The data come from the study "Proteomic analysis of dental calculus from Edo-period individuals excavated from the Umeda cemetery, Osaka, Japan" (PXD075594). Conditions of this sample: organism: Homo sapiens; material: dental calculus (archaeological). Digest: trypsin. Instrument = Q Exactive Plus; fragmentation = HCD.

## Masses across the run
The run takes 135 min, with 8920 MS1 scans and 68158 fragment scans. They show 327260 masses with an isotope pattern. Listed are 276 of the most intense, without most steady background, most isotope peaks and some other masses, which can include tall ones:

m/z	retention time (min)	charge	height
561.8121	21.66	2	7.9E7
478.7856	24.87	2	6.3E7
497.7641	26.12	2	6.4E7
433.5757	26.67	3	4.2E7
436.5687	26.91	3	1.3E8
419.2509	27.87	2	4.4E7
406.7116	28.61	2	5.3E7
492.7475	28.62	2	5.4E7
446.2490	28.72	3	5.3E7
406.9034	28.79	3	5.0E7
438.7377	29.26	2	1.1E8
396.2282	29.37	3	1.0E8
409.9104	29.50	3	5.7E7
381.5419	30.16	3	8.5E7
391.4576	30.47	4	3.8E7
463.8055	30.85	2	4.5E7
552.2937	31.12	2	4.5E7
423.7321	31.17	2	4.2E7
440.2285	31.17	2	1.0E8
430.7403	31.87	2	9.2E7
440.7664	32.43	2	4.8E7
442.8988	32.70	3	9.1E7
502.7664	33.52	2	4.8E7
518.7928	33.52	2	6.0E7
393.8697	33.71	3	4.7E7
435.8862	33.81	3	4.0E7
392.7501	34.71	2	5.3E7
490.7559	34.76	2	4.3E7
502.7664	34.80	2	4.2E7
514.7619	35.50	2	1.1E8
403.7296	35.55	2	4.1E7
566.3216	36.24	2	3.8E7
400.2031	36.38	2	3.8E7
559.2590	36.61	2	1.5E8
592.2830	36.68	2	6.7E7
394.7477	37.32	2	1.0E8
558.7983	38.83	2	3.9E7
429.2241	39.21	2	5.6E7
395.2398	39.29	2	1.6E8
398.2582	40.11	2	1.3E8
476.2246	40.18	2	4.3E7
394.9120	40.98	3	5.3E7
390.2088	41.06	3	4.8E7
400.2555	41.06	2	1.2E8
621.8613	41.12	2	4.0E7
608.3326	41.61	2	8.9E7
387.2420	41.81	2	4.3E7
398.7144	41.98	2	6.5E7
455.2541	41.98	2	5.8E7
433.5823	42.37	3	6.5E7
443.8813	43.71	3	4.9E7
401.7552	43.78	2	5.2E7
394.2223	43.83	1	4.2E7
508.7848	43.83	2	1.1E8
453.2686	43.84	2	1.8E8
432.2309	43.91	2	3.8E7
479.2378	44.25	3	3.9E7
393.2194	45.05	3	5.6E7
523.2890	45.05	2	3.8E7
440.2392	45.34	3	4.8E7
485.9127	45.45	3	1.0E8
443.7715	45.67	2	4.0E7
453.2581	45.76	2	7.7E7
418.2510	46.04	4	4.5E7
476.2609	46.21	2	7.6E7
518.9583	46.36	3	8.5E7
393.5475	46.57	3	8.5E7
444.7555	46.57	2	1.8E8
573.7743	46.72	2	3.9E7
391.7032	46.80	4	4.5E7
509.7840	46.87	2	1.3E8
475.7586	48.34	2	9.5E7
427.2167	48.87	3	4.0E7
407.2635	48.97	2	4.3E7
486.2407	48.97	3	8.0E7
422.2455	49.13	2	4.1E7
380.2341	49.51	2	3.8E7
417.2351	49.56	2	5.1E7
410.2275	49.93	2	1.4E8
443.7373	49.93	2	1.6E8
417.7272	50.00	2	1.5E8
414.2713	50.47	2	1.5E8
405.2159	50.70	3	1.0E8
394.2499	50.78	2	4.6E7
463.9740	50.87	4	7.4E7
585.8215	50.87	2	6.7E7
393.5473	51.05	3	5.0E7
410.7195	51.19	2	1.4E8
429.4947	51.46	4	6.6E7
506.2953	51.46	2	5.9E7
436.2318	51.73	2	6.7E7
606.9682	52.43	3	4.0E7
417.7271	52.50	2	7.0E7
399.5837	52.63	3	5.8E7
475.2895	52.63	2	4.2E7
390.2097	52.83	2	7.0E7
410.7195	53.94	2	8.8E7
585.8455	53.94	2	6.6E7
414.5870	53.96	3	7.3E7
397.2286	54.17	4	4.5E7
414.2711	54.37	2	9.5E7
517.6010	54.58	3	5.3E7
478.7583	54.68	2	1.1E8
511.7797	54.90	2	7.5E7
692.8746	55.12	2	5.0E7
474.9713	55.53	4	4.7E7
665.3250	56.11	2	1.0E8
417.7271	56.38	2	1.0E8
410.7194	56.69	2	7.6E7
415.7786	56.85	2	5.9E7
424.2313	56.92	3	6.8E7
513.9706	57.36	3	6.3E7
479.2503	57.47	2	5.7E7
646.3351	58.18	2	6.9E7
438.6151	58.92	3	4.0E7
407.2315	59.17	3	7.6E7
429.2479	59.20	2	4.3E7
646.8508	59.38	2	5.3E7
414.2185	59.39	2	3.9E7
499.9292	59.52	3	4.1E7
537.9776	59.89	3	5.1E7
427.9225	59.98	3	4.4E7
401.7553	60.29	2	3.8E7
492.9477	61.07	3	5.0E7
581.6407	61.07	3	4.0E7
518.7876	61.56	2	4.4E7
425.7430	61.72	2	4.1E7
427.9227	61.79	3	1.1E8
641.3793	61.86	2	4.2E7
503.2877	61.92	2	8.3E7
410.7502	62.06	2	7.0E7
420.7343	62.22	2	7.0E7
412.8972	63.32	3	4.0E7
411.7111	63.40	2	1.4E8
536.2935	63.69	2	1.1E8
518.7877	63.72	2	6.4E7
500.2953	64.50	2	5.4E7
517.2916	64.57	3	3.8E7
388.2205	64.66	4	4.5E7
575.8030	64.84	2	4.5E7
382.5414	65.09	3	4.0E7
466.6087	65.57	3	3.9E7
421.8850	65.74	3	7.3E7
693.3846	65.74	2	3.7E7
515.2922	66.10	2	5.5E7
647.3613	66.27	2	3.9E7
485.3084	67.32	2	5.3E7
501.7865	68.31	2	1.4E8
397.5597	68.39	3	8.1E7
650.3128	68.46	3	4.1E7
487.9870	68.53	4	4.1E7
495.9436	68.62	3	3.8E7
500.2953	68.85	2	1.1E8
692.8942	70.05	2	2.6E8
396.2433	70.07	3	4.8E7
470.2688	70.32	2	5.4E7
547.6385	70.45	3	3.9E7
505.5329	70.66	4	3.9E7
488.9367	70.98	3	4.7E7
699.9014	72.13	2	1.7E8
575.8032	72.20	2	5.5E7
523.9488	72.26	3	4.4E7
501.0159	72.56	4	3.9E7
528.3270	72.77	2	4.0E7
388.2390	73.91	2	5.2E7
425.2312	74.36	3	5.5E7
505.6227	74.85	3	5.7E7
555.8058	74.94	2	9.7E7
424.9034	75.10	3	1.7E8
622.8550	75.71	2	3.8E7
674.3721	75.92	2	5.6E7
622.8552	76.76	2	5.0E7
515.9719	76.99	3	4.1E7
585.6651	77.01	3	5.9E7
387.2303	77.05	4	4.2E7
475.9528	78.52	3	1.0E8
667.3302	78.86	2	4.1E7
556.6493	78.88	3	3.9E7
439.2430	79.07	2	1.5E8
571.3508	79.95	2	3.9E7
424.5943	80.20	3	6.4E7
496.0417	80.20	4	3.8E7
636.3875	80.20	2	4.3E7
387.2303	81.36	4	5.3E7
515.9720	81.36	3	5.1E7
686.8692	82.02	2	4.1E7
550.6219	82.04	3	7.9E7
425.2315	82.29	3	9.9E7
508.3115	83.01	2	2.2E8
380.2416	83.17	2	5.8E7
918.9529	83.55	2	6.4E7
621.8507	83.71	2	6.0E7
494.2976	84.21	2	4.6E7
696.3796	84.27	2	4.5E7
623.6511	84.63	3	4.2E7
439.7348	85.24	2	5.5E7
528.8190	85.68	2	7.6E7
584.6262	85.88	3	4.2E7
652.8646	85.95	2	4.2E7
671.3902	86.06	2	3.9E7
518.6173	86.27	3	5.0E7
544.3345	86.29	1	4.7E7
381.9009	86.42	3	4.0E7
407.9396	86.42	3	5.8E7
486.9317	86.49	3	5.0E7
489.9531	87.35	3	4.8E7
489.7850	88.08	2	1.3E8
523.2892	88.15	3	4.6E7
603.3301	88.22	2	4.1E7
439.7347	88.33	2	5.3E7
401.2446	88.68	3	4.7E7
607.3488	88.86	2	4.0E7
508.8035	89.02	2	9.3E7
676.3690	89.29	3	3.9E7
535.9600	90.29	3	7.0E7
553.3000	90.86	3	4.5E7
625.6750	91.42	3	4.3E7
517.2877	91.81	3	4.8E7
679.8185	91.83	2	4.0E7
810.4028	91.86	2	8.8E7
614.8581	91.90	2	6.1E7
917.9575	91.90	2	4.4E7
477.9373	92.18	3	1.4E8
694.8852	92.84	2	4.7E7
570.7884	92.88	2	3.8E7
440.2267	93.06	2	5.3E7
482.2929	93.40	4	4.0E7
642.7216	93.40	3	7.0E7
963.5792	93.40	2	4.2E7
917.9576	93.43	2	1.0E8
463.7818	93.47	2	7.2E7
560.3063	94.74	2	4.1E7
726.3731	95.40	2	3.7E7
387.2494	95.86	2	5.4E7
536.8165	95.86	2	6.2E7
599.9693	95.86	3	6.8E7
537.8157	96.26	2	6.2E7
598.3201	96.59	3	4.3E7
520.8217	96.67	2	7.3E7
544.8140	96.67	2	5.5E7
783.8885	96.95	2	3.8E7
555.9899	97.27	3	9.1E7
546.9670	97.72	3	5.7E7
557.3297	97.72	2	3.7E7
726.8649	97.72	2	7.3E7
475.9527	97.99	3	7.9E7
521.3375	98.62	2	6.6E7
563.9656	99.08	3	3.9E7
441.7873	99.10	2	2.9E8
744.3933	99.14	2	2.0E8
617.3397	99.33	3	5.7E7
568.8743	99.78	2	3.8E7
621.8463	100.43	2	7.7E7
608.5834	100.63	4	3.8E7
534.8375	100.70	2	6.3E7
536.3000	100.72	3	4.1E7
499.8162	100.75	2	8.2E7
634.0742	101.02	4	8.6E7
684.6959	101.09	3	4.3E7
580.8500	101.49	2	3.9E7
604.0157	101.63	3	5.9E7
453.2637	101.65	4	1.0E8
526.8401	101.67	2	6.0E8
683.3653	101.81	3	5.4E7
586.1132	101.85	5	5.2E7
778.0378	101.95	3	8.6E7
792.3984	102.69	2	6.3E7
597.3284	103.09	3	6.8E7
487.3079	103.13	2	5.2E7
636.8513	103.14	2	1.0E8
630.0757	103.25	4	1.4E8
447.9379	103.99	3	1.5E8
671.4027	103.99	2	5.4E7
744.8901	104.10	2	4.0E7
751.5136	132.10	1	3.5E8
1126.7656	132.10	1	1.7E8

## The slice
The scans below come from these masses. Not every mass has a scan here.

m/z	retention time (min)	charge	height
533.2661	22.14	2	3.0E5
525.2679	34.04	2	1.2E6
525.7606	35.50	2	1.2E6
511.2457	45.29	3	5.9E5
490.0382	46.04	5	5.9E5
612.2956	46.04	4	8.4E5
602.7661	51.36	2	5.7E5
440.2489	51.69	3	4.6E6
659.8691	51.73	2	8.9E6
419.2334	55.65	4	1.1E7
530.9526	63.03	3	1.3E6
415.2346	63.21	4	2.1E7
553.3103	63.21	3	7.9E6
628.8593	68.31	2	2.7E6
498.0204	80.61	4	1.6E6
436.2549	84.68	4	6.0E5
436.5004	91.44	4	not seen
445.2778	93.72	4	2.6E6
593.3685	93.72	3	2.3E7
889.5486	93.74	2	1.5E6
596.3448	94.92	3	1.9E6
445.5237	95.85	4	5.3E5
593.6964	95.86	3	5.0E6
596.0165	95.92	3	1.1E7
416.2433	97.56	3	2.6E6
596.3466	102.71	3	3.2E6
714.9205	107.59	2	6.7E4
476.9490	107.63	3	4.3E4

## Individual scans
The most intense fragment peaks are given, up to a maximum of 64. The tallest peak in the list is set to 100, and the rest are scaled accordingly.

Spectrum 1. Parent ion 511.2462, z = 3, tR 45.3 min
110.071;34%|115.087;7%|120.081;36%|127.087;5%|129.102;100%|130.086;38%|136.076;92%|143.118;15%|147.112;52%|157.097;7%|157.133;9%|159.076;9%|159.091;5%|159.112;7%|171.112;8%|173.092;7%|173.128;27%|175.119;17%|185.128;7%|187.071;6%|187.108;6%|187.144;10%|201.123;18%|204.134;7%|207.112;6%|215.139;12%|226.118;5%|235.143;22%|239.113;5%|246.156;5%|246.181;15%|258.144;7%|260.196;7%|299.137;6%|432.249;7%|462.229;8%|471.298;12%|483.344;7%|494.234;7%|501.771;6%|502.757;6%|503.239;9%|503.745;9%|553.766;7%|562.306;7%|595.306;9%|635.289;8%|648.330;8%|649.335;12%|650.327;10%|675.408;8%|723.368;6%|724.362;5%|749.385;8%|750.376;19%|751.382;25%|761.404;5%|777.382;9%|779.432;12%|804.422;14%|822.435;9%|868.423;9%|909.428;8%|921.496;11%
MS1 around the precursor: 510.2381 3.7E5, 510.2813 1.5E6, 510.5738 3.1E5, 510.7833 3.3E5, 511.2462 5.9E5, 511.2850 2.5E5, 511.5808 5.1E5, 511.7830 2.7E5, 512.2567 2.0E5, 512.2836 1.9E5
Identified fragments:
ion	m/z
y1+	147.11
y2+	260.20
y3++	159.11
y8+	868.42
y9++	503.24
y10++	553.77
y1-H2O+	129.10
y1-NH3+	130.09
y8-CH4SO+	804.42
y9-H2O++	494.23
a2+	235.14
imm(H)	110.07
imm(Y)	136.08
Best match: VYYTHSM[Oxidation]YPGGLK - high

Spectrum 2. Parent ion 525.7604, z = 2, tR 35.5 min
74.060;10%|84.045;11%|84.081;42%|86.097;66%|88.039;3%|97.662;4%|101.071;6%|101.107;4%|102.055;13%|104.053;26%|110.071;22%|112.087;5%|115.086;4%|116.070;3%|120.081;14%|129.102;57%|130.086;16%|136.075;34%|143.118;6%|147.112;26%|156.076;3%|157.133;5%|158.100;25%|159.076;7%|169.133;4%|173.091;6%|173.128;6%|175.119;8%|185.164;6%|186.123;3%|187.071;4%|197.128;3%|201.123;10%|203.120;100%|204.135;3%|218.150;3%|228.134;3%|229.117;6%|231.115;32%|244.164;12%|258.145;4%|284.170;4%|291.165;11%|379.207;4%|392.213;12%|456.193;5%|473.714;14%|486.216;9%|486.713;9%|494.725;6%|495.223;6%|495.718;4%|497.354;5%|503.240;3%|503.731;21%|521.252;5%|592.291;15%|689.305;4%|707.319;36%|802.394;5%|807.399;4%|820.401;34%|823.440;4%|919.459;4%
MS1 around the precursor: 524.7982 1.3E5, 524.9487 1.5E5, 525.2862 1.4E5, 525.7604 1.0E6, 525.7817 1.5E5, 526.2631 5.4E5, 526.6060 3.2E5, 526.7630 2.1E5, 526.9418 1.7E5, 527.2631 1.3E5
Identified fragments:
ion	m/z
y1+	147.11
y2+	204.14
y3+	291.17
y4+	392.21
y5+	521.25
y6+	592.29
y7+	707.32
y8+	820.40
b2+	231.12
y1-H2O+	129.10
y1-NH3+	130.09
y2-H2O+	186.12
y5-H2O+	503.24
y7-H2O+	689.31
y8-H2O+	802.39
a2+	203.12
internal N[Deamidated]A-CO	159.08
internal N[Deamidated]A	187.07
internal LN[Deamidated]-CO	201.12
internal LN[Deamidated]	229.12
imm(T)	74.06
imm(E-H2O)	84.05
imm(K-NH3)	84.08
imm(L/I)	86.10
imm(K)	101.11
imm(E)	102.06
imm(M)	104.05
Best match: MVLN[Deamidated]AETSGK - high

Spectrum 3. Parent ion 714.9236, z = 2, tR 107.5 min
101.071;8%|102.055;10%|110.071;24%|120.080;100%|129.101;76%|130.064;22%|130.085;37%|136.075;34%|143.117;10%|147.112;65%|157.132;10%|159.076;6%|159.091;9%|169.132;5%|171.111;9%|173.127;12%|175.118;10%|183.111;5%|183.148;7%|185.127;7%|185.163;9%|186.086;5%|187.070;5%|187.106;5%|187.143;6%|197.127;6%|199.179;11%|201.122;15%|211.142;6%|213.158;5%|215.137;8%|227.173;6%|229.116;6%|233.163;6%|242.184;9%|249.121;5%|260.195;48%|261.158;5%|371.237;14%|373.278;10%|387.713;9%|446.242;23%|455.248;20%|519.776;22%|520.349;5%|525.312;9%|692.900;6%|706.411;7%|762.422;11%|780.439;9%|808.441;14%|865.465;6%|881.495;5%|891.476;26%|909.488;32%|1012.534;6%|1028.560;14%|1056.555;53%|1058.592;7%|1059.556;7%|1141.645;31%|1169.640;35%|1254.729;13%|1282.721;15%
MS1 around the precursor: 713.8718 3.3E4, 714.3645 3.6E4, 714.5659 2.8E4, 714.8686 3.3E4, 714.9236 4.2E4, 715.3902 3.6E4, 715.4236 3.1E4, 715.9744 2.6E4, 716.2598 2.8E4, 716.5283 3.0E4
Identified fragments:
ion	m/z
y1+	147.11
y2+	260.20
y3+	373.28
y4+	520.35
y9+	1058.59
b3+	371.24
b5+	525.31
b7+	808.44
b8+	909.49
b8++	455.25
b9+	1056.56
b10+	1169.64
b11+	1282.72
y1-H2O+	129.10
y1-NH3+	130.09
y2-H2O+	242.18
b8-H2O+	891.48
b8-H2O++	446.24
b9-H2O++	519.78
a8+	881.50
a9+	1028.56
a10+	1141.65
a11+	1254.73
internal LT-CO	187.14
internal LT-H2O	197.13
internal IL-CO	199.18
internal LT	215.14
internal IL	227.17
internal FI-CO	233.16
internal TF	249.12
internal FI	261.16
imm(F)	120.08
imm(W)	159.09
Best match: RLTPGPWTFILK - high

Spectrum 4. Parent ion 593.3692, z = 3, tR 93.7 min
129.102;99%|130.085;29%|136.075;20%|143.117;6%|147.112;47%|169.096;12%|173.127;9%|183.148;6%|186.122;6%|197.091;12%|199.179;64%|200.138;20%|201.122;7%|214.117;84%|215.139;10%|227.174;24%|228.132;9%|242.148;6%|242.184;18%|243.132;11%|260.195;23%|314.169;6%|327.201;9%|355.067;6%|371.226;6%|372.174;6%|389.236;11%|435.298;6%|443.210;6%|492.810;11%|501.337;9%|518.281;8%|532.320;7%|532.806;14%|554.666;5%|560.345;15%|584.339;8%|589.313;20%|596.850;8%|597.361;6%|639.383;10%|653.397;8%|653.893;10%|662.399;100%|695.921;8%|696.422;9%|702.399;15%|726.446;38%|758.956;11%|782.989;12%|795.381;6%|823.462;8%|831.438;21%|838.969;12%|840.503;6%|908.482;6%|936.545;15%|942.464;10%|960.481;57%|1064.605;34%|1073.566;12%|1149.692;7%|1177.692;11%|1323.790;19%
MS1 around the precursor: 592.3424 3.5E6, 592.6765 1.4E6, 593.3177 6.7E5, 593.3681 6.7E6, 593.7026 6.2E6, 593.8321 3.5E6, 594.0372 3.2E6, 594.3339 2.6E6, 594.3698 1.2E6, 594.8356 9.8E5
Identified fragments:
ion	m/z
y1+	147.11
y2+	260.20
y4+	501.34
y7++	435.30
y8++	492.81
y11+	1323.79
y11++	662.40
y12++	726.45
y13++	782.99
y14+++	560.35
b2+	214.12
b3+	327.20
b11++	639.38
b12++	695.92
y1-H2O+	129.10
y1-NH3+	130.09
y2-H2O+	242.18
y3-NH3+	371.23
y11-H2O++	653.40
y11-NH3++	653.89
b2-NH3+	197.09
a2+	186.12
internal LI-CO	199.18
internal NI-CO	200.14
internal LE-CO	215.14
internal LI	227.17
internal NI	228.13
internal IQ	242.15
internal LE	243.13
b12++ isotope	696.42
Best match: VNIKPLEDRVLIQIK - high

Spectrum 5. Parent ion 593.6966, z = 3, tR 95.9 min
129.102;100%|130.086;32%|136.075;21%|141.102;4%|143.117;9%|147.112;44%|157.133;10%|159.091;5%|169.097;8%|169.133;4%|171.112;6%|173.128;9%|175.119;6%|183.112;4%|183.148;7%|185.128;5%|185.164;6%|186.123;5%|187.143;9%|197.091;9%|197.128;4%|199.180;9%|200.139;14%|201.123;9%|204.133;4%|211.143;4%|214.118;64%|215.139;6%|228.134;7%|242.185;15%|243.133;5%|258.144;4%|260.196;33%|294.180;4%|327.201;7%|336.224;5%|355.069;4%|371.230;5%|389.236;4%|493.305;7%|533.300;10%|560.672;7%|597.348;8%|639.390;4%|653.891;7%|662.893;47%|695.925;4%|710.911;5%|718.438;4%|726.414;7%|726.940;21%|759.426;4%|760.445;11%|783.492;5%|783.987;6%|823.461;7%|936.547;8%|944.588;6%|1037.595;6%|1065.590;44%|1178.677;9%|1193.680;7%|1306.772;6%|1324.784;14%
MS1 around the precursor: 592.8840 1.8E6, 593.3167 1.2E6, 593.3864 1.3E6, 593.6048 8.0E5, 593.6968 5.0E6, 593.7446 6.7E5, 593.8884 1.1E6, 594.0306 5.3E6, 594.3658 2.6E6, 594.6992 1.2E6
Relative to scan 4, this peptide measures about 0.98 Da heavier. The peaks in common include that scan's b2+, b3+, b11++, b12++, y1+ and y2+. Shifted by that mass, divided by the ion's charge: scan 4's y8++ to 493.31, y11+ to 1324.78, y11++ to 662.89, y12++ to 726.94, y13++ to 783.49.
Identified fragments:
ion	m/z
y1+	147.11
y2+	260.20
y3+	389.24
y8++	493.31
y11+	1324.78
y11++	662.89
y12++	726.94
y13++	783.49
y14+++	560.67
b2+	214.12
b3+	327.20
b9+	1065.59
b9++	533.30
b11++	639.39
b12++	695.93
b13++	760.45
y1-H2O+	129.10
y1-NH3+	130.09
y2-H2O+	242.19
y3-H2O+	371.23
y11-H2O+	1306.77
y11-H2O++	653.89
y12-NH3++	718.44
b2-NH3+	197.09
a2+	186.12
internal PL-CO	183.15
internal NI-CO	200.14
internal PL	211.14
internal LE-CO	215.14
internal NI	228.13
internal LE	243.13
y13++ isotope	783.99
Best match: VNIKPLEDRVLIQ[Deamidated]IK - high

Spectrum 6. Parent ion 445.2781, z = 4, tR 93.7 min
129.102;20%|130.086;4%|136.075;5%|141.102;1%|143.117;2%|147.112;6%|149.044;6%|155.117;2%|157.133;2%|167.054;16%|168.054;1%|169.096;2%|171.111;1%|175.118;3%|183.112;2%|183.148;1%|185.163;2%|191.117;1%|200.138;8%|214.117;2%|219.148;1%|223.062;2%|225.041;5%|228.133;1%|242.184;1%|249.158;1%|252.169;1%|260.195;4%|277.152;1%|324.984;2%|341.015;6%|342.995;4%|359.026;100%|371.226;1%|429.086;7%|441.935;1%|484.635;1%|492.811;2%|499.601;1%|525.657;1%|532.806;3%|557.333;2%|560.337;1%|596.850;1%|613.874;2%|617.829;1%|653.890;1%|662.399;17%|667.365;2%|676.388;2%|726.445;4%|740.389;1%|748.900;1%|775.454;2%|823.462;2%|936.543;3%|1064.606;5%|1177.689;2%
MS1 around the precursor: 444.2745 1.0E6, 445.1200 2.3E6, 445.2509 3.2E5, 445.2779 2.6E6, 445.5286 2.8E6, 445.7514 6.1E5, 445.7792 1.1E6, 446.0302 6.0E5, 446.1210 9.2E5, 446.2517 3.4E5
Same neutral mass as scan 4, at another charge and at about the same time. The peaks in common include that scan's b2+, y1+, y2+, y8++, y11++, y12++ and y14+++.
Identified fragments:
ion	m/z
y1+	147.11
y2+	260.20
y8++	492.81
y9++	557.33
y10++	613.87
y11++	662.40
y11+++	441.94
y12++	726.45
y12+++	484.64
y14+++	560.34
b2+	214.12
y1-H2O+	129.10
y1-NH3+	130.09
y2-H2O+	242.18
y3-NH3+	371.23
y11-NH3++	653.89
b4-H2O++	219.15
Best match: VNIKPLEDRVLIQIK - high

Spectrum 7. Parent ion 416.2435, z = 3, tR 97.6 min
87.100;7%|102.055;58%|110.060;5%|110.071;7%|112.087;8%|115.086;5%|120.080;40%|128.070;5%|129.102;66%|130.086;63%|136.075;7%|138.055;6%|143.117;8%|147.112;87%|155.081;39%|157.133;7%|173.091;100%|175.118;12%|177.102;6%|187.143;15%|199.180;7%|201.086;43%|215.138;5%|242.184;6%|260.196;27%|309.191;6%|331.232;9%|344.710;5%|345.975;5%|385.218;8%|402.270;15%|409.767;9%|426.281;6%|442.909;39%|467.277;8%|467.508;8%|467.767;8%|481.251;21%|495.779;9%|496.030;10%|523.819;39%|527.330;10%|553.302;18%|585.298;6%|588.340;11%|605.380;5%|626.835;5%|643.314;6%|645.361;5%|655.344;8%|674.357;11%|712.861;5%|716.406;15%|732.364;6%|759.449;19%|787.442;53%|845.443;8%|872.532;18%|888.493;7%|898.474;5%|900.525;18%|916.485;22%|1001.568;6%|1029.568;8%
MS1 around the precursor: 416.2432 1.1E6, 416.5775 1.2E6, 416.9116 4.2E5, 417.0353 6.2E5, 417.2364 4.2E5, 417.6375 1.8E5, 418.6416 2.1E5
Identified fragments:
ion	m/z
y1+	147.11
y2+	260.20
y3+	331.23
y4+	402.27
y7++	409.77
y8++	467.28
y9++	523.82
y10++	588.34
b2+	201.09
b5+	585.30
b6+	732.36
b7+	845.44
b8+	916.49
y1-H2O+	129.10
y1-NH3+	130.09
y2-H2O+	242.18
b8-H2O+	898.47
a2+	173.09
a8+	888.49
internal LDR	385.22
imm(E)	102.06
imm(R-NH3)	112.09
imm(F)	120.08
Best match: AELDRFIAALK - high

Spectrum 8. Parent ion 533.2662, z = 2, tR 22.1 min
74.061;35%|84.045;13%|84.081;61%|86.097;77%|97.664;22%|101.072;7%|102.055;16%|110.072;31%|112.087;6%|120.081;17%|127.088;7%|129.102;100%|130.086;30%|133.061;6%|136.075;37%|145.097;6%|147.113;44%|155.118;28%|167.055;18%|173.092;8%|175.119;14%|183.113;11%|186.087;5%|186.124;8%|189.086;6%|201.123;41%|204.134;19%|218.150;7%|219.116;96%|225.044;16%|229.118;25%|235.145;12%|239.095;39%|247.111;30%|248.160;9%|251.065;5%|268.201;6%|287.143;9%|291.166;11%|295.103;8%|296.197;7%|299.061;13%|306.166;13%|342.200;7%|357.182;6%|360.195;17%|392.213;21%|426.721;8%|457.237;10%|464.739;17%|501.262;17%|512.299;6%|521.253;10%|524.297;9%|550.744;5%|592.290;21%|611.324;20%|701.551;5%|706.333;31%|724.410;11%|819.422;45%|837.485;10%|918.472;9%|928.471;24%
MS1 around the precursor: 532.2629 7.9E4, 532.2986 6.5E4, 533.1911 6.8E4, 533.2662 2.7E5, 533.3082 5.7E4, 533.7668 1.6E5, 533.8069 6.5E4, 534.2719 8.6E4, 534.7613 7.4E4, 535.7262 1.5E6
Compared with scan 2, this peptide measures about 15.01 Da heavier. Recurring here: scan 2's y1+, y2+, y3+, y4+, y5+ and y6+.
Identified fragments:
ion	m/z
y1+	147.11
y2+	204.13
y3+	291.17
y4+	392.21
y5+	521.25
y6+	592.29
y7+	706.33
y8+	819.42
y9+	918.47
b2+	247.11
b3+	360.20
y1-H2O+	129.10
y1-NH3+	130.09
y2-H2O+	186.12
b2-CH4SO+	183.11
b3-CH4SO+	296.20
a2+	219.12
precursor-CH4SO++	501.26
imm(T)	74.06
imm(E-H2O)	84.05
imm(K-NH3)	84.08
imm(L/I)	86.10
imm(E)	102.06
Best match: M[Oxidation]VLNAETSGK - high

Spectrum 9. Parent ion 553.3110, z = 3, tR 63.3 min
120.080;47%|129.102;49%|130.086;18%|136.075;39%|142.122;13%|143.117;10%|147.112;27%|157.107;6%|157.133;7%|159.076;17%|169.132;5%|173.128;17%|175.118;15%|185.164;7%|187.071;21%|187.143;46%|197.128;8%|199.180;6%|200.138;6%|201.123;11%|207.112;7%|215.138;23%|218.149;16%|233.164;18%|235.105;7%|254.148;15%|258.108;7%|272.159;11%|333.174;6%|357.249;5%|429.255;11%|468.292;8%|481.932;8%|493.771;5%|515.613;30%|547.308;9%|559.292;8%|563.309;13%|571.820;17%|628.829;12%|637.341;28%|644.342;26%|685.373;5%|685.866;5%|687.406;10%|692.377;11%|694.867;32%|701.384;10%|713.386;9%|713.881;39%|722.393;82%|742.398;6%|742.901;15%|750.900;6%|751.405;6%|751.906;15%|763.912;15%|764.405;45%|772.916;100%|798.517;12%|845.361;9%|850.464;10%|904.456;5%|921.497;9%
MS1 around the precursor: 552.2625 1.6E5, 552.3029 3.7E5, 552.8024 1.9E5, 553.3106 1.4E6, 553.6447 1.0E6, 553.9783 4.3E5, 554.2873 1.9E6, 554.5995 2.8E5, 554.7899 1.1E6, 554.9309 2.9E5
Identified fragments:
ion	m/z
y1+	175.12
y7++	429.26
y8++	493.77
y10++	571.82
y11++	637.34
y13++	722.39
y13+++	481.93
y14++	772.92
y14+++	515.61
b2+	215.14
b3+	272.16
b14++	742.40
y1-H2O+	157.11
y10-NH3++	563.31
y11-NH3++	628.83
y12-NH3++	685.37
y13-H2O++	713.39
y13-NH3++	713.88
y14-H2O++	763.91
y14-NH3++	764.41
b2-H2O+	197.13
b3-H2O+	254.15
a2+	187.14
precursor-H2O+++	547.31
internal TG	159.08
Best match: ITGLMGVERVERAAR - high

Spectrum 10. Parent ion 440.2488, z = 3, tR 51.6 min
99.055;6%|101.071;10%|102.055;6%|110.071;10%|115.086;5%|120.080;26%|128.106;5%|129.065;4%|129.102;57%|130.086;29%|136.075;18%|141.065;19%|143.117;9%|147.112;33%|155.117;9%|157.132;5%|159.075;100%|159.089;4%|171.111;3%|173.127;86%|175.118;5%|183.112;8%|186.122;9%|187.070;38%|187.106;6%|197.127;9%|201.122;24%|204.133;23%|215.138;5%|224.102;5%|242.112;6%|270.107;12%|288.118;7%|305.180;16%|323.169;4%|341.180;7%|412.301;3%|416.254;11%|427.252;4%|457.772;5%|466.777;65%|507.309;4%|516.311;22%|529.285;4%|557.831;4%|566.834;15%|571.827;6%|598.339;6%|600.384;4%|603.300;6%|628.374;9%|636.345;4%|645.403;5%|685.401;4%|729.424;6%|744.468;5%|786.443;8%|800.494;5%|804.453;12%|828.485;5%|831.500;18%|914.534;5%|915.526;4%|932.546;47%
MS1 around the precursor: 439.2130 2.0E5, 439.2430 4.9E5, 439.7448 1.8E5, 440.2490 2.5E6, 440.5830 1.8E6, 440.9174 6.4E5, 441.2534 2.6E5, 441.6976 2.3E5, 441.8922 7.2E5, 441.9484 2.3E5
Identified fragments:
ion	m/z
y1+	147.11
y2+	204.13
y3+	305.18
y6+	645.40
y7+	744.47
y8+	831.50
y8++	416.25
y9+	932.55
y9++	466.78
y10++	516.31
y11++	566.83
b2+	187.07
b3+	288.12
y1-H2O+	129.10
y1-NH3+	130.09
y2-H2O+	186.12
y2-NH3+	187.11
y4-NH3++	201.12
y6-NH3+	628.37
y9-H2O+	914.53
y9-NH3+	915.53
y9-H2O++	457.77
y10-H2O++	507.31
y11-H2O++	557.83
b3-H2O+	270.11
a2+	159.08
internal IT-H2O	197.13
internal IT	215.14
Best match: DATVTSVRAITGK - high

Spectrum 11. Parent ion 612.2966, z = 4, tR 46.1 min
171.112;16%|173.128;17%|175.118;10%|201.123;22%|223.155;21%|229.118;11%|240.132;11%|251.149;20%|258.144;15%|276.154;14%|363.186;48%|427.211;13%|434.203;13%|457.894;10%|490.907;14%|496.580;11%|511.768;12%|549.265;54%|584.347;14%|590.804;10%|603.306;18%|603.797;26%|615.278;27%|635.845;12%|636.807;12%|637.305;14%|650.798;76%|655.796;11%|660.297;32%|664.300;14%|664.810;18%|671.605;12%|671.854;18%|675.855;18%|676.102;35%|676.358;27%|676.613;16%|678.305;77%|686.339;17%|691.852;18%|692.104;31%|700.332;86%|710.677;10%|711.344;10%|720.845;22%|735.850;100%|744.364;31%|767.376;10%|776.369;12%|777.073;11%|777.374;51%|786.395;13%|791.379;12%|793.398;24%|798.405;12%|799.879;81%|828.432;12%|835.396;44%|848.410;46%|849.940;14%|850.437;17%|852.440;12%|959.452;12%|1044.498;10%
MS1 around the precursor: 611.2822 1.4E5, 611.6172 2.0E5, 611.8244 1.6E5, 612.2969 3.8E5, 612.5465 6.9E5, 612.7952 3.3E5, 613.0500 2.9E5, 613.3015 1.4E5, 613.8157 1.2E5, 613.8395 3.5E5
Identified fragments:
ion	m/z
y2+	276.15
y3+	363.19
y4+	549.27
y5+	678.31
y6+	777.37
y7+	848.41
b4+	427.21
b10++	615.28
b11++	650.80
b11+++	434.20
b12++	700.33
b13++	735.85
b13+++	490.91
b14++	799.88
b15++	835.40
y2-H2O+	258.14
y5-H2O+	660.30
y8-NH3+	959.45
internal AV	171.11
internal VE-CO	201.12
internal VE	229.12
Best match: AAFHHEHNREAVAQAVEWSEK - high

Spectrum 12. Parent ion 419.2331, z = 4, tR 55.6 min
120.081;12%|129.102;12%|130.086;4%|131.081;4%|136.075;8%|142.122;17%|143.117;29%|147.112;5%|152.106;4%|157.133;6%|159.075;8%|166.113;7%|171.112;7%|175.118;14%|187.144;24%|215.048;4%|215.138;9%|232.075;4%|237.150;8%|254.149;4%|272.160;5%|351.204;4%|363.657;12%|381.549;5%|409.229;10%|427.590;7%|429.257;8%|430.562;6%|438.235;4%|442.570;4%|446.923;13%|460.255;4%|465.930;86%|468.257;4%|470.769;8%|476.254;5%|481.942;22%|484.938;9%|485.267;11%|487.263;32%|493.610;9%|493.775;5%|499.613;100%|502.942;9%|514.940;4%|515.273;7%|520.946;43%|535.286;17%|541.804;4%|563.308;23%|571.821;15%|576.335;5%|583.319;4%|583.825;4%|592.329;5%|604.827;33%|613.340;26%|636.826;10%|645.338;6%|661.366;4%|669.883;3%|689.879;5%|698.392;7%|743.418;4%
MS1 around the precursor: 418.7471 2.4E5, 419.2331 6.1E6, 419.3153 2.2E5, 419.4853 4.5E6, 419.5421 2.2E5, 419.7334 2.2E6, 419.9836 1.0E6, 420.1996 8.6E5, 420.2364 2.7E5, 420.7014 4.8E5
Compared with scan 9, this peptide measures about 15.99 Da heavier. Recurring here: that scan's b2+, b3+, y1+, y7++, y8++ and y10++. Shifted by that mass, divided by the ion's charge: scan 9's y11++ to 645.34, y14+++ to 520.95.
Identified fragments:
ion	m/z
y1+	175.12
y4++	237.15
y6++	351.20
y7++	429.26
y8++	493.78
y10++	571.82
y10+++	381.55
y11++	645.34
y11+++	430.56
y12+++	468.26
y14+++	520.95
b2+	215.14
b3+	272.16
b9++	487.26
y8-NH3++	485.27
y10-NH3++	563.31
y11-CH4SO++	613.34
y11-NH3++	636.83
b3-H2O+	254.15
a2+	187.14
Best match: ITGLM[Oxidation]GVERVERAAR - high

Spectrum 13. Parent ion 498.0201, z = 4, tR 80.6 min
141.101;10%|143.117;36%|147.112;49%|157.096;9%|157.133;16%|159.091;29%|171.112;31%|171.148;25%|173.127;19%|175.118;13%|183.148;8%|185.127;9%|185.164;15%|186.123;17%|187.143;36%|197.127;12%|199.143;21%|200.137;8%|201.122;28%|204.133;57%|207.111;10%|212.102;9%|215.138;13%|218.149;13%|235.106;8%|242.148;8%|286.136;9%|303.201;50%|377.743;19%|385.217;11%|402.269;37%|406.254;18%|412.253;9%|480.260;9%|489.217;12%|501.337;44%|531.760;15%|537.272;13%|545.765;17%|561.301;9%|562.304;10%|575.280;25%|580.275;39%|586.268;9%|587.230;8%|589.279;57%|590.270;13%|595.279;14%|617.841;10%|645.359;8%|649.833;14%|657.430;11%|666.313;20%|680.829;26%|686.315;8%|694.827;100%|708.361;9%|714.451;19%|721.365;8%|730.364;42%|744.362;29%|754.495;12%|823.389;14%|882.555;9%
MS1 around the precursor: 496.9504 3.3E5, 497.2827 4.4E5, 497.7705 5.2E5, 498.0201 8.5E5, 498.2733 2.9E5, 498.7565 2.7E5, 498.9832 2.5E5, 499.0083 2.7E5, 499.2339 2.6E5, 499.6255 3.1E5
Identified fragments:
ion	m/z
y1+	147.11
y2+	204.13
y3+	303.20
y4+	402.27
y5+	501.34
y7+	657.43
y8+	714.45
y9++	406.25
b8++	489.22
b9++	545.77
b10++	589.28
b12++	666.31
b13++	694.83
b14++	744.36
y2-H2O+	186.12
b10-H2O++	580.28
b13-NH3++	686.32
internal GV	157.10
internal VV-CO	171.15
internal SL-CO	173.13
internal VV	199.14
internal SL	201.12
internal FS-CO	207.11
internal PGG	212.10
internal FS	235.11
Best match: ERDADRFSLSPGGVVVVGK at M+1 - high

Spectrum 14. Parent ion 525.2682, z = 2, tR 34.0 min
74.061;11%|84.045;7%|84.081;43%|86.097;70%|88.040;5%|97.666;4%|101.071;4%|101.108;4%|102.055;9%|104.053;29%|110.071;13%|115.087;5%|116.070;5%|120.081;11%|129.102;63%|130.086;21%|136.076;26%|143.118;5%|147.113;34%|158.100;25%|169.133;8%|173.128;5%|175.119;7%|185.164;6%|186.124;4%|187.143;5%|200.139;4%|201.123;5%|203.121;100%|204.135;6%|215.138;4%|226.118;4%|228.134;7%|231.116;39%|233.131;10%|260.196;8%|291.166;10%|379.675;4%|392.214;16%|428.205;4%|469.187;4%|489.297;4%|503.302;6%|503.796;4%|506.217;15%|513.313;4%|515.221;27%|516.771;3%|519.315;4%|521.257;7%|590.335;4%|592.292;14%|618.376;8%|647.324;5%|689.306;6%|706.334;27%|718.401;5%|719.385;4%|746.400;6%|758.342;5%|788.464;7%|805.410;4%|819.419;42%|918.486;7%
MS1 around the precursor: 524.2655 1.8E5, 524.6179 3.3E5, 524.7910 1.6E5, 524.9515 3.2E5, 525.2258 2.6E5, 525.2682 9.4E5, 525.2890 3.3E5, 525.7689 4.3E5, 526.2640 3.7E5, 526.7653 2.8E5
Compared with scan 2, the neutral mass is about 0.98 Da lighter. The peaks in common include that scan's b2+, y1+, y2+, y3+, y4+, y5+ and y6+. Shifted by that mass: scan 2's y7+ to 706.33, y8+ to 819.42.
Identified fragments:
ion	m/z
y1+	147.11
y2+	204.14
y3+	291.17
y4+	392.21
y5+	521.26
y6+	592.29
y7+	706.33
y8+	819.42
y9+	918.49
b2+	231.12
y1-H2O+	129.10
y1-NH3+	130.09
y2-H2O+	186.12
y7-NH3+	689.31
a2+	203.12
internal LN-CO	200.14
internal LN	228.13
imm(T)	74.06
imm(E-H2O)	84.05
imm(K-NH3)	84.08
imm(L/I)	86.10
imm(K)	101.11
imm(E)	102.06
imm(M)	104.05
Best match: MVLNAETSGK - high

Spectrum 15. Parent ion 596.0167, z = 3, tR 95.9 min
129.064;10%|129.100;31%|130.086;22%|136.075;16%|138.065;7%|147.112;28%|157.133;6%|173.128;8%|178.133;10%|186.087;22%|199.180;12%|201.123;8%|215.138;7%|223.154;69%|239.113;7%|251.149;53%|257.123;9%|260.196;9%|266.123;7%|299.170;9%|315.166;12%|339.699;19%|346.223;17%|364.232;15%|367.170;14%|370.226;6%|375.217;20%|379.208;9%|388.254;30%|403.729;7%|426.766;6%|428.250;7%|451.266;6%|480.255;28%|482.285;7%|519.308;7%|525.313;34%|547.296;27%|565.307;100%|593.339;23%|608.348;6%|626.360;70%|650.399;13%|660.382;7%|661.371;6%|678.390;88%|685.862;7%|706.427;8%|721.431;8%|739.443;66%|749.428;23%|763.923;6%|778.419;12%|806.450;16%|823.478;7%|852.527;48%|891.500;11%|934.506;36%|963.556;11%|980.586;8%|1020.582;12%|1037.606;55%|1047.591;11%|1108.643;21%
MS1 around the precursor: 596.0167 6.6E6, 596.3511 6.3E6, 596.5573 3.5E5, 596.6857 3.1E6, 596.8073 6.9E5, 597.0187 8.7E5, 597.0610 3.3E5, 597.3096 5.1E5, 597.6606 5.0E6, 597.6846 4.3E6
Identified fragments:
ion	m/z
y1+	147.11
y2+	260.20
y4+	388.25
y5+	525.31
y6+	626.36
y7+	739.44
y7++	370.23
y8+	852.53
y8++	426.77
y9+	980.59
y10+	1037.61
y10++	519.31
y11+	1108.64
b2+	251.15
b3+	364.23
b4+	451.27
b5+	565.31
b6+	678.39
b6++	339.70
b7+	749.43
b7++	375.22
b8+	806.45
b8++	403.73
b9+	934.51
b10+	1047.59
b15++	763.92
y1-H2O+	129.10
y1-NH3+	130.09
y6-H2O+	608.35
y7-H2O+	721.43
y9-NH3+	963.56
y9-NH3++	482.29
y10-NH3+	1020.58
b3-H2O+	346.22
b5-H2O+	547.30
b6-H2O+	660.38
b6-NH3+	661.37
a2+	223.15
a6+	650.40
internal AG	129.06
internal LS-CO	173.13
internal GQ	186.09
internal LS	201.12
internal IT	215.14
internal TH	239.11
internal AGQ	257.12
internal HGA	266.12
internal NLA	299.17
internal LSN	315.17
internal THGA	367.17
internal HGAI	379.21
internal ILSN	428.25
Best match: HILSNLAGQLITHGAIK - high

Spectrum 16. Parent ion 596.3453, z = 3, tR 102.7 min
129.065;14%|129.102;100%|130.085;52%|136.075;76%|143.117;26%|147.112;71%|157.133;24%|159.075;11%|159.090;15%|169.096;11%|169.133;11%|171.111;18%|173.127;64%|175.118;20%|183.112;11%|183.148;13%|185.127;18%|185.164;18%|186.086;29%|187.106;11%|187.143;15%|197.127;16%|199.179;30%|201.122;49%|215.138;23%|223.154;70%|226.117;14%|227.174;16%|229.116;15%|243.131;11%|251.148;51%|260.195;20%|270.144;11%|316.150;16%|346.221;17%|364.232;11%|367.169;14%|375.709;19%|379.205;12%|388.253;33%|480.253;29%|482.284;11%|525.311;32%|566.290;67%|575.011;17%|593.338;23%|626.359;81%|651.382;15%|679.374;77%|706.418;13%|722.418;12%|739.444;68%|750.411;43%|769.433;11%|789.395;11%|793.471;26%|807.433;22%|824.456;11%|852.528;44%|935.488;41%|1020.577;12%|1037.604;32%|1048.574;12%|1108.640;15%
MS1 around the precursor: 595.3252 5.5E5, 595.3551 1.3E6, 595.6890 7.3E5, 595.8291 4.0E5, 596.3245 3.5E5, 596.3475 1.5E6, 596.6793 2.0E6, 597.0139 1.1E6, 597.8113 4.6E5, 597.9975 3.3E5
Relative to scan 15, this peptide measures about 0.99 Da heavier. Recurring here: scan 15's y2+, y4+, y5+, y6+, y7+, y8+, y10+ and y11+. Moved by the same mass, divided by the ion's charge: scan 15's b5+ to 566.29, b6+ to 679.37, b7+ to 750.41, b7++ to 375.71, b8+ to 807.43.
Identified fragments:
ion	m/z
y1+	147.11
y2+	260.20
y4+	388.25
y5+	525.31
y6+	626.36
y7+	739.44
y8+	852.53
y10+	1037.60
y11+	1108.64
b2+	251.15
b3+	364.23
b5+	566.29
b6+	679.37
b7+	750.41
b7++	375.71
b8+	807.43
b9+	935.49
b10+	1048.57
y1-H2O+	129.10
y1-NH3+	130.09
y7-NH3+	722.42
y9-NH3++	482.28
y10-NH3+	1020.58
b3-H2O+	346.22
a2+	223.15
a6+	651.38
internal AG	129.07
internal LA-CO	157.13
internal LS-CO	173.13
internal LS-H2O	183.11
internal LA	185.13
internal GQ	186.09
internal IT-CO	187.14
internal IT-H2O	197.13
internal IL-CO	199.18
internal LS	201.12
internal IT	215.14
internal IL	227.17
internal N[Deamidated]L	229.12
internal LSN[Deamidated]	316.15
internal THGA	367.17
internal HGAI	379.21
Best match: HILSN[Deamidated]LAGQLITHGAIK - high

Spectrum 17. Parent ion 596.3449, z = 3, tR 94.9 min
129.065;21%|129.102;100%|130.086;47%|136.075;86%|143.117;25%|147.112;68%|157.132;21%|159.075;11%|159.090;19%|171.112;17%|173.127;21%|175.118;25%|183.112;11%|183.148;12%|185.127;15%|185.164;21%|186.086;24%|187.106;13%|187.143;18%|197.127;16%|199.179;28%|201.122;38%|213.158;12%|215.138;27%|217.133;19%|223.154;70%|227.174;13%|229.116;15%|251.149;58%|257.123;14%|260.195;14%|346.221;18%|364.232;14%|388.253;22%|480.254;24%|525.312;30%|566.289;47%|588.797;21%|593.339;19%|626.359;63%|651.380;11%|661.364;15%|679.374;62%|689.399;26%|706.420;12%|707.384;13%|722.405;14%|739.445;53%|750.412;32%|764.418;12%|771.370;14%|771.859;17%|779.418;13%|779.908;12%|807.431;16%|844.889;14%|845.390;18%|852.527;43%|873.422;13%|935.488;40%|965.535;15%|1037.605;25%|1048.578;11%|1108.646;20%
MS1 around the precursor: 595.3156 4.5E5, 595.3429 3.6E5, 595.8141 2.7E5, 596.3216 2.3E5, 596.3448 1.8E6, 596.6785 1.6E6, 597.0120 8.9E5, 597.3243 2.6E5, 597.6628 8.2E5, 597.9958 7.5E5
Same precursor as scan 16, but 8 min earlier. Shared peaks include that scan's y2+, y4+, y5+, y6+, y7+, y8+, y10+ and y11+.
Identified fragments:
ion	m/z
y1+	147.11
y2+	260.20
y4+	388.25
y5+	525.31
y6+	626.36
y7+	739.45
y8+	852.53
y10+	1037.61
y11+	1108.65
b2+	251.15
b3+	364.23
b5+	566.29
b6+	679.37
b7+	750.41
b8+	807.43
b9+	935.49
b10+	1048.58
b15++	764.42
y1-H2O+	129.10
y1-NH3+	130.09
b3-H2O+	346.22
b4-H2O++	217.13
b6-H2O+	661.36
a2+	223.15
a6+	651.38
internal AG	129.07
internal LA-CO	157.13
internal LS-CO	173.13
internal LS-H2O	183.11
internal LA	185.13
internal GQ	186.09
internal IT-CO	187.14
internal IT-H2O	197.13
internal IL-CO	199.18
internal LS	201.12
internal IT	215.14
internal IL	227.17
internal N[Deamidated]L	229.12
internal AGQ	257.12
Best match: HILSN[Deamidated]LAGQLITHGAIK - high

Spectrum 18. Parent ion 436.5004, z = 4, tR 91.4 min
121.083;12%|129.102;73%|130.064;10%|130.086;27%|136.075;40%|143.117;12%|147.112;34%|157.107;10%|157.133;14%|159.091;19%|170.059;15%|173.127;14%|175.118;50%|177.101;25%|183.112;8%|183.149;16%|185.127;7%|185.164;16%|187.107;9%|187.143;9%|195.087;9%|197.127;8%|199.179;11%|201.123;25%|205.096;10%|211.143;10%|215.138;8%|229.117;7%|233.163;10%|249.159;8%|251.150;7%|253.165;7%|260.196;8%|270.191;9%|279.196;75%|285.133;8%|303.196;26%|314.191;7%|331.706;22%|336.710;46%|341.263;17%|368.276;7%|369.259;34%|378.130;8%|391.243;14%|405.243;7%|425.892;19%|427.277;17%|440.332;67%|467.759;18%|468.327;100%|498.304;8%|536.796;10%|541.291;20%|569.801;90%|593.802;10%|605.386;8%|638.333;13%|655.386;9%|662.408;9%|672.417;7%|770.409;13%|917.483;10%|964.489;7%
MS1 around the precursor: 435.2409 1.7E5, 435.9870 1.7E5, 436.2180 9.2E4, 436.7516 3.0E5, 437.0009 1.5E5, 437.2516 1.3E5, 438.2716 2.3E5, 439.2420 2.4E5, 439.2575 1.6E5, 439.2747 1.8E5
Identified fragments:
ion	m/z
y1+	175.12
y4++	279.20
y5+	672.42
y5++	336.71
y7++	467.76
y8++	541.29
y9++	569.80
y10++	638.33
y10+++	425.89
b2+	270.19
b3+	369.26
b4+	468.33
b5+	605.39
b5++	303.20
b6+	662.41
b6++	331.71
b7++	405.24
b10++	593.80
y1-H2O+	157.11
y2-NH3+	314.19
y3-NH3+	427.28
y5-NH3+	655.39
y6-NH3+	770.41
y7-NH3+	917.48
b2-NH3+	253.17
a3+	341.26
a4+	440.33
internal GF-CO	177.10
internal HG	195.09
internal DI-CO	201.12
internal GF	205.10
internal DI	229.12
internal FN[Deamidated]D	378.13
internal DIIR	498.30
Best match: RLVVHGFFN[Deamidated]DIIRR - high

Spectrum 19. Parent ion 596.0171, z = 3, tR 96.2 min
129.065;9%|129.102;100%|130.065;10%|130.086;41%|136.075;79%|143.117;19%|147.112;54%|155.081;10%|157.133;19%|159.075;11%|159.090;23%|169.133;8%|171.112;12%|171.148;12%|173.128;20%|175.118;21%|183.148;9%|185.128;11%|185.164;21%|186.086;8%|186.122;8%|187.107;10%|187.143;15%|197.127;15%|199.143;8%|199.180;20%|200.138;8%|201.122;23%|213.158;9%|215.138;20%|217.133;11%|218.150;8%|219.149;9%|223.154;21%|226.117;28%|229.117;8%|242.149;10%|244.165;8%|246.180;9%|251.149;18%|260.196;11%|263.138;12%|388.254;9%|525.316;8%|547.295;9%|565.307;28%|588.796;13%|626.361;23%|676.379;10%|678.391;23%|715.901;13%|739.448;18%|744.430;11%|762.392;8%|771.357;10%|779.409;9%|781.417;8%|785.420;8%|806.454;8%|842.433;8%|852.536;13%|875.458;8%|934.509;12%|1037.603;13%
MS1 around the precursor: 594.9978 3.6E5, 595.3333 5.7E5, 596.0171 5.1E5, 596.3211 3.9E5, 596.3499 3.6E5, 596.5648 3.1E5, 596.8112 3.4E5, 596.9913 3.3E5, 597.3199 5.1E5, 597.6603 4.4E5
The same precursor as scan 15 and at about the same time. Shared peaks include that scan's y1+, y2+, y4+, y5+, y6+, y7+, y8+ and y10+.
Identified fragments:
ion	m/z
y1+	147.11
y2+	260.20
y4+	388.25
y5+	525.32
y6+	626.36
y7+	739.45
y8+	852.54
y10+	1037.60
b2+	251.15
b5+	565.31
b6+	678.39
b8+	806.45
b9+	934.51
y1-H2O+	129.10
y1-NH3+	130.09
b4-H2O++	217.13
b5-H2O+	547.30
a2+	223.15
internal LAG	242.15
Best match: HILSNLAGQLITHGAIK - high

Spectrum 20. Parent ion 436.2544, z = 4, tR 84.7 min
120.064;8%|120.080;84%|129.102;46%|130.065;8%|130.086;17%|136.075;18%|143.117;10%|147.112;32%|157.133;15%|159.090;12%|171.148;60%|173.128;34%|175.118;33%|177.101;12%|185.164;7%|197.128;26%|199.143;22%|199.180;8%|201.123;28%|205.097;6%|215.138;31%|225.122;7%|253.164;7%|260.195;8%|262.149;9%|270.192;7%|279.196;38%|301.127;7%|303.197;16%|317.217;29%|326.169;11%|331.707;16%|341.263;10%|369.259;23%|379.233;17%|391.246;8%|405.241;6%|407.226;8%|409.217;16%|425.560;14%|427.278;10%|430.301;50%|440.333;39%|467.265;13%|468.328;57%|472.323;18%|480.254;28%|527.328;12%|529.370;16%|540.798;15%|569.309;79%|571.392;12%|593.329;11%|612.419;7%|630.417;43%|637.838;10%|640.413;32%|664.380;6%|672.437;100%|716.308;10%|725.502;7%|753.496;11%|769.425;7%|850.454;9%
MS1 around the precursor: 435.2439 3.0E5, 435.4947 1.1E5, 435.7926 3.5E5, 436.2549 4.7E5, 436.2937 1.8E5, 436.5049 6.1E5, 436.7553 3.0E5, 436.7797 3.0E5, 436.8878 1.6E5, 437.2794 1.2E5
Relative to scan 18, the neutral mass is about 0.98 Da lighter. Shared peaks include that scan's b2+, b3+, b4+, b5++, b6++, b7++, y1+ and y4++. Shifted by that mass, divided by the ion's charge: scan 18's y7++ to 467.27, y8++ to 540.80, y9++ to 569.31, y10++ to 637.84, y10+++ to 425.56.
Identified fragments:
ion	m/z
y1+	175.12
y4++	279.20
y7++	467.27
y8++	540.80
y9++	569.31
y10++	637.84
y10+++	425.56
b2+	270.19
b3+	369.26
b4+	468.33
b5++	303.20
b6++	331.71
b7++	405.24
y3-NH3+	427.28
y6-NH3+	769.43
b2-NH3+	253.16
a3+	341.26
a4+	440.33
imm(F)	120.08
Best match: RLVVHGFFNDIIRR - high

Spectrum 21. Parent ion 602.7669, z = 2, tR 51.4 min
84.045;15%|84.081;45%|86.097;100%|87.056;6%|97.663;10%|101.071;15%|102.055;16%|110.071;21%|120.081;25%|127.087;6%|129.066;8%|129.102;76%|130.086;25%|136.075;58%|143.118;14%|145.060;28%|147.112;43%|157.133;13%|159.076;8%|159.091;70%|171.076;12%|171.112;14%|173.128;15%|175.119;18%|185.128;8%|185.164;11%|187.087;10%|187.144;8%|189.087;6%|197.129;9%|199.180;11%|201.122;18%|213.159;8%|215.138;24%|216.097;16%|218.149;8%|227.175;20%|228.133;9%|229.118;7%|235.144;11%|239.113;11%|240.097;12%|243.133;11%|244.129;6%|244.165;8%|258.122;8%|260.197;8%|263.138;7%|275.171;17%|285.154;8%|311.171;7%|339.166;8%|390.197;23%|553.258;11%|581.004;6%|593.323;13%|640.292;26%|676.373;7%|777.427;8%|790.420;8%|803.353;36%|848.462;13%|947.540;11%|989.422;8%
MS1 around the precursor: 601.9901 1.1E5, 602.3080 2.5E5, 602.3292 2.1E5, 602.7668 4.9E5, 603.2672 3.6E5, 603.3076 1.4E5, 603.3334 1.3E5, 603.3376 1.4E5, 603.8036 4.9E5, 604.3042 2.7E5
Identified fragments:
ion	m/z
y1+	147.11
y2+	218.15
y3+	275.17
y4+	390.20
y5+	553.26
y6+	640.29
y7+	803.35
b2+	145.06
b3+	216.10
y1-H2O+	129.10
y1-NH3+	130.09
y2-NH3+	201.12
imm(K-NH3)	84.08
imm(Y)	136.08
imm(W)	159.09
Best match: SGAWYSYN[Deamidated]GAK - high

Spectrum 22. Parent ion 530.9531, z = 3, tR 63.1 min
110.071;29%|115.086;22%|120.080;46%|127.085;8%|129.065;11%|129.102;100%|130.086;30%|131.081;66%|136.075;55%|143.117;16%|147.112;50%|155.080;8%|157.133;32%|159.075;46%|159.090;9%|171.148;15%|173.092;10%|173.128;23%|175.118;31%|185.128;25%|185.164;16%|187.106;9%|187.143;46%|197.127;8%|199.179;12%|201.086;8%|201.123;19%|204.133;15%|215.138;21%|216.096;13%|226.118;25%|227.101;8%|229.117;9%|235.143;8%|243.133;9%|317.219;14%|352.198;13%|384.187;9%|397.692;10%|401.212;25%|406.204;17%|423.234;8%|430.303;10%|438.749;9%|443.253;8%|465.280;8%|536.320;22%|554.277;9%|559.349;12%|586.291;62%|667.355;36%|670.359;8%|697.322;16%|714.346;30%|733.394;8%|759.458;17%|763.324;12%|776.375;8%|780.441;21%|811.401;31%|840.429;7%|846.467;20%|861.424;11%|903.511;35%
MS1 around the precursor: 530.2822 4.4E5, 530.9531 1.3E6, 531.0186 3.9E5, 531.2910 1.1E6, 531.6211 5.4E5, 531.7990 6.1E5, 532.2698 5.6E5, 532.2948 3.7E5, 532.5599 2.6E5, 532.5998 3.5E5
Identified fragments:
ion	m/z
y1+	175.12
y3+	401.21
y5+	586.29
y6+	714.35
y7+	811.40
y7++	406.20
b2+	215.14
b3+	352.20
b4+	465.28
b5+	536.32
b6+	667.36
b7+	780.44
y3-NH3+	384.19
y6-NH3+	697.32
y7-NH3++	397.69
b2-H2O+	197.13
a2+	187.14
internal THLA	423.23
imm(H)	110.07
Best match: ITHLAMLPQGQPER - high

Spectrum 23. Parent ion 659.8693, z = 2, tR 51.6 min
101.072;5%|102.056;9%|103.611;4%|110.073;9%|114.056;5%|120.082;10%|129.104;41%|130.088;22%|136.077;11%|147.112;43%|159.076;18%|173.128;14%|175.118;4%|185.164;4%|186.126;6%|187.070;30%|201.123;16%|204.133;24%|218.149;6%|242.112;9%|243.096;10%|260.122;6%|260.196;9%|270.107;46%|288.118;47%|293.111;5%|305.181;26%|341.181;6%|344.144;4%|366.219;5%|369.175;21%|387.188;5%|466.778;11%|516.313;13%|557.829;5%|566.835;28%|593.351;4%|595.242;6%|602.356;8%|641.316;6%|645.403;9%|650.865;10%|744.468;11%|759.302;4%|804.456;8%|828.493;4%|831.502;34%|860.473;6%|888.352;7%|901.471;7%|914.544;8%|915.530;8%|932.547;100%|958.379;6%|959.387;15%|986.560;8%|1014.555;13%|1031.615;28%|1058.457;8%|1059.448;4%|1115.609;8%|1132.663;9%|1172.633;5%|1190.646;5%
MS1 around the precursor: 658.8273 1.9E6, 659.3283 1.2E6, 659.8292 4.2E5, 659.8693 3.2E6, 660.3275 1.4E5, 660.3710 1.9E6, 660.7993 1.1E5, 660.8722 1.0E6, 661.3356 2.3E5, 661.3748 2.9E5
The same neutral mass as scan 10, at another charge and at about the same time. Recurring here: scan 10's y3+, y6+, y7+, y8+, y9+, y9++, y10++ and y11++.
Identified fragments:
ion	m/z
y1+	147.11
y2+	204.13
y3+	305.18
y6+	645.40
y7+	744.47
y8+	831.50
y9+	932.55
y9++	466.78
y10+	1031.62
y10++	516.31
y11+	1132.66
y11++	566.84
y12++	602.36
b2+	187.07
b3+	288.12
b4+	387.19
b9+	901.47
b10+	1014.56
b11+	1115.61
y1-NH3+	130.09
y9-H2O+	914.54
y9-NH3+	915.53
y11-H2O++	557.83
y12-H2O++	593.35
b3-H2O+	270.11
b4-H2O+	369.18
a2+	159.08
a3+	260.12
a10+	986.56
precursor-H2O++	650.87
internal TV-CO	173.13
internal TV	201.12
Best match: DATVTSVRAITGK - high

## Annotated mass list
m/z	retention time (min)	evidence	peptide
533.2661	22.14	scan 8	M[Oxidation]VLNAETSGK
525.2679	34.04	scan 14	MVLNAETSGK
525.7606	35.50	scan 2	MVLN[Deamidated]AETSGK
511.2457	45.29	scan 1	VYYTHSM[Oxidation]YPGGLK
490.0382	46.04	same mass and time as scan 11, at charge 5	AAFHHEHNREAVAQAVEWSEK
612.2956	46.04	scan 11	AAFHHEHNREAVAQAVEWSEK
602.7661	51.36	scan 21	SGAWYSYN[Deamidated]GAK
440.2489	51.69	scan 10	DATVTSVRAITGK
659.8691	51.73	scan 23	DATVTSVRAITGK
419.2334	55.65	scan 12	ITGLM[Oxidation]GVERVERAAR
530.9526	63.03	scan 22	ITHLAMLPQGQPER
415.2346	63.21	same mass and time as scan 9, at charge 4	ITGLMGVERVERAAR
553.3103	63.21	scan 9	ITGLMGVERVERAAR
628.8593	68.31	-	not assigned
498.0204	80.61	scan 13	ERDADRFSLSPGGVVVVGK at M+1
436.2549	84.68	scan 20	RLVVHGFFNDIIRR
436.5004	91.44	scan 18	RLVVHGFFN[Deamidated]DIIRR
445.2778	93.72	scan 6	VNIKPLEDRVLIQIK
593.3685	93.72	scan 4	VNIKPLEDRVLIQIK
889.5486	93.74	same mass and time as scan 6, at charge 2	VNIKPLEDRVLIQIK
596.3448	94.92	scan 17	HILSN[Deamidated]LAGQLITHGAIK
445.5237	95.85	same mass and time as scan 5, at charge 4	VNIKPLEDRVLIQ[Deamidated]IK
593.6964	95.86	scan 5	VNIKPLEDRVLIQ[Deamidated]IK
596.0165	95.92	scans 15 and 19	HILSNLAGQLITHGAIK
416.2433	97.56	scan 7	AELDRFIAALK
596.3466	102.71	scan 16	HILSN[Deamidated]LAGQLITHGAIK
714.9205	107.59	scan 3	RLTPGPWTFILK
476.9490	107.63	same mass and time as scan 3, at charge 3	RLTPGPWTFILK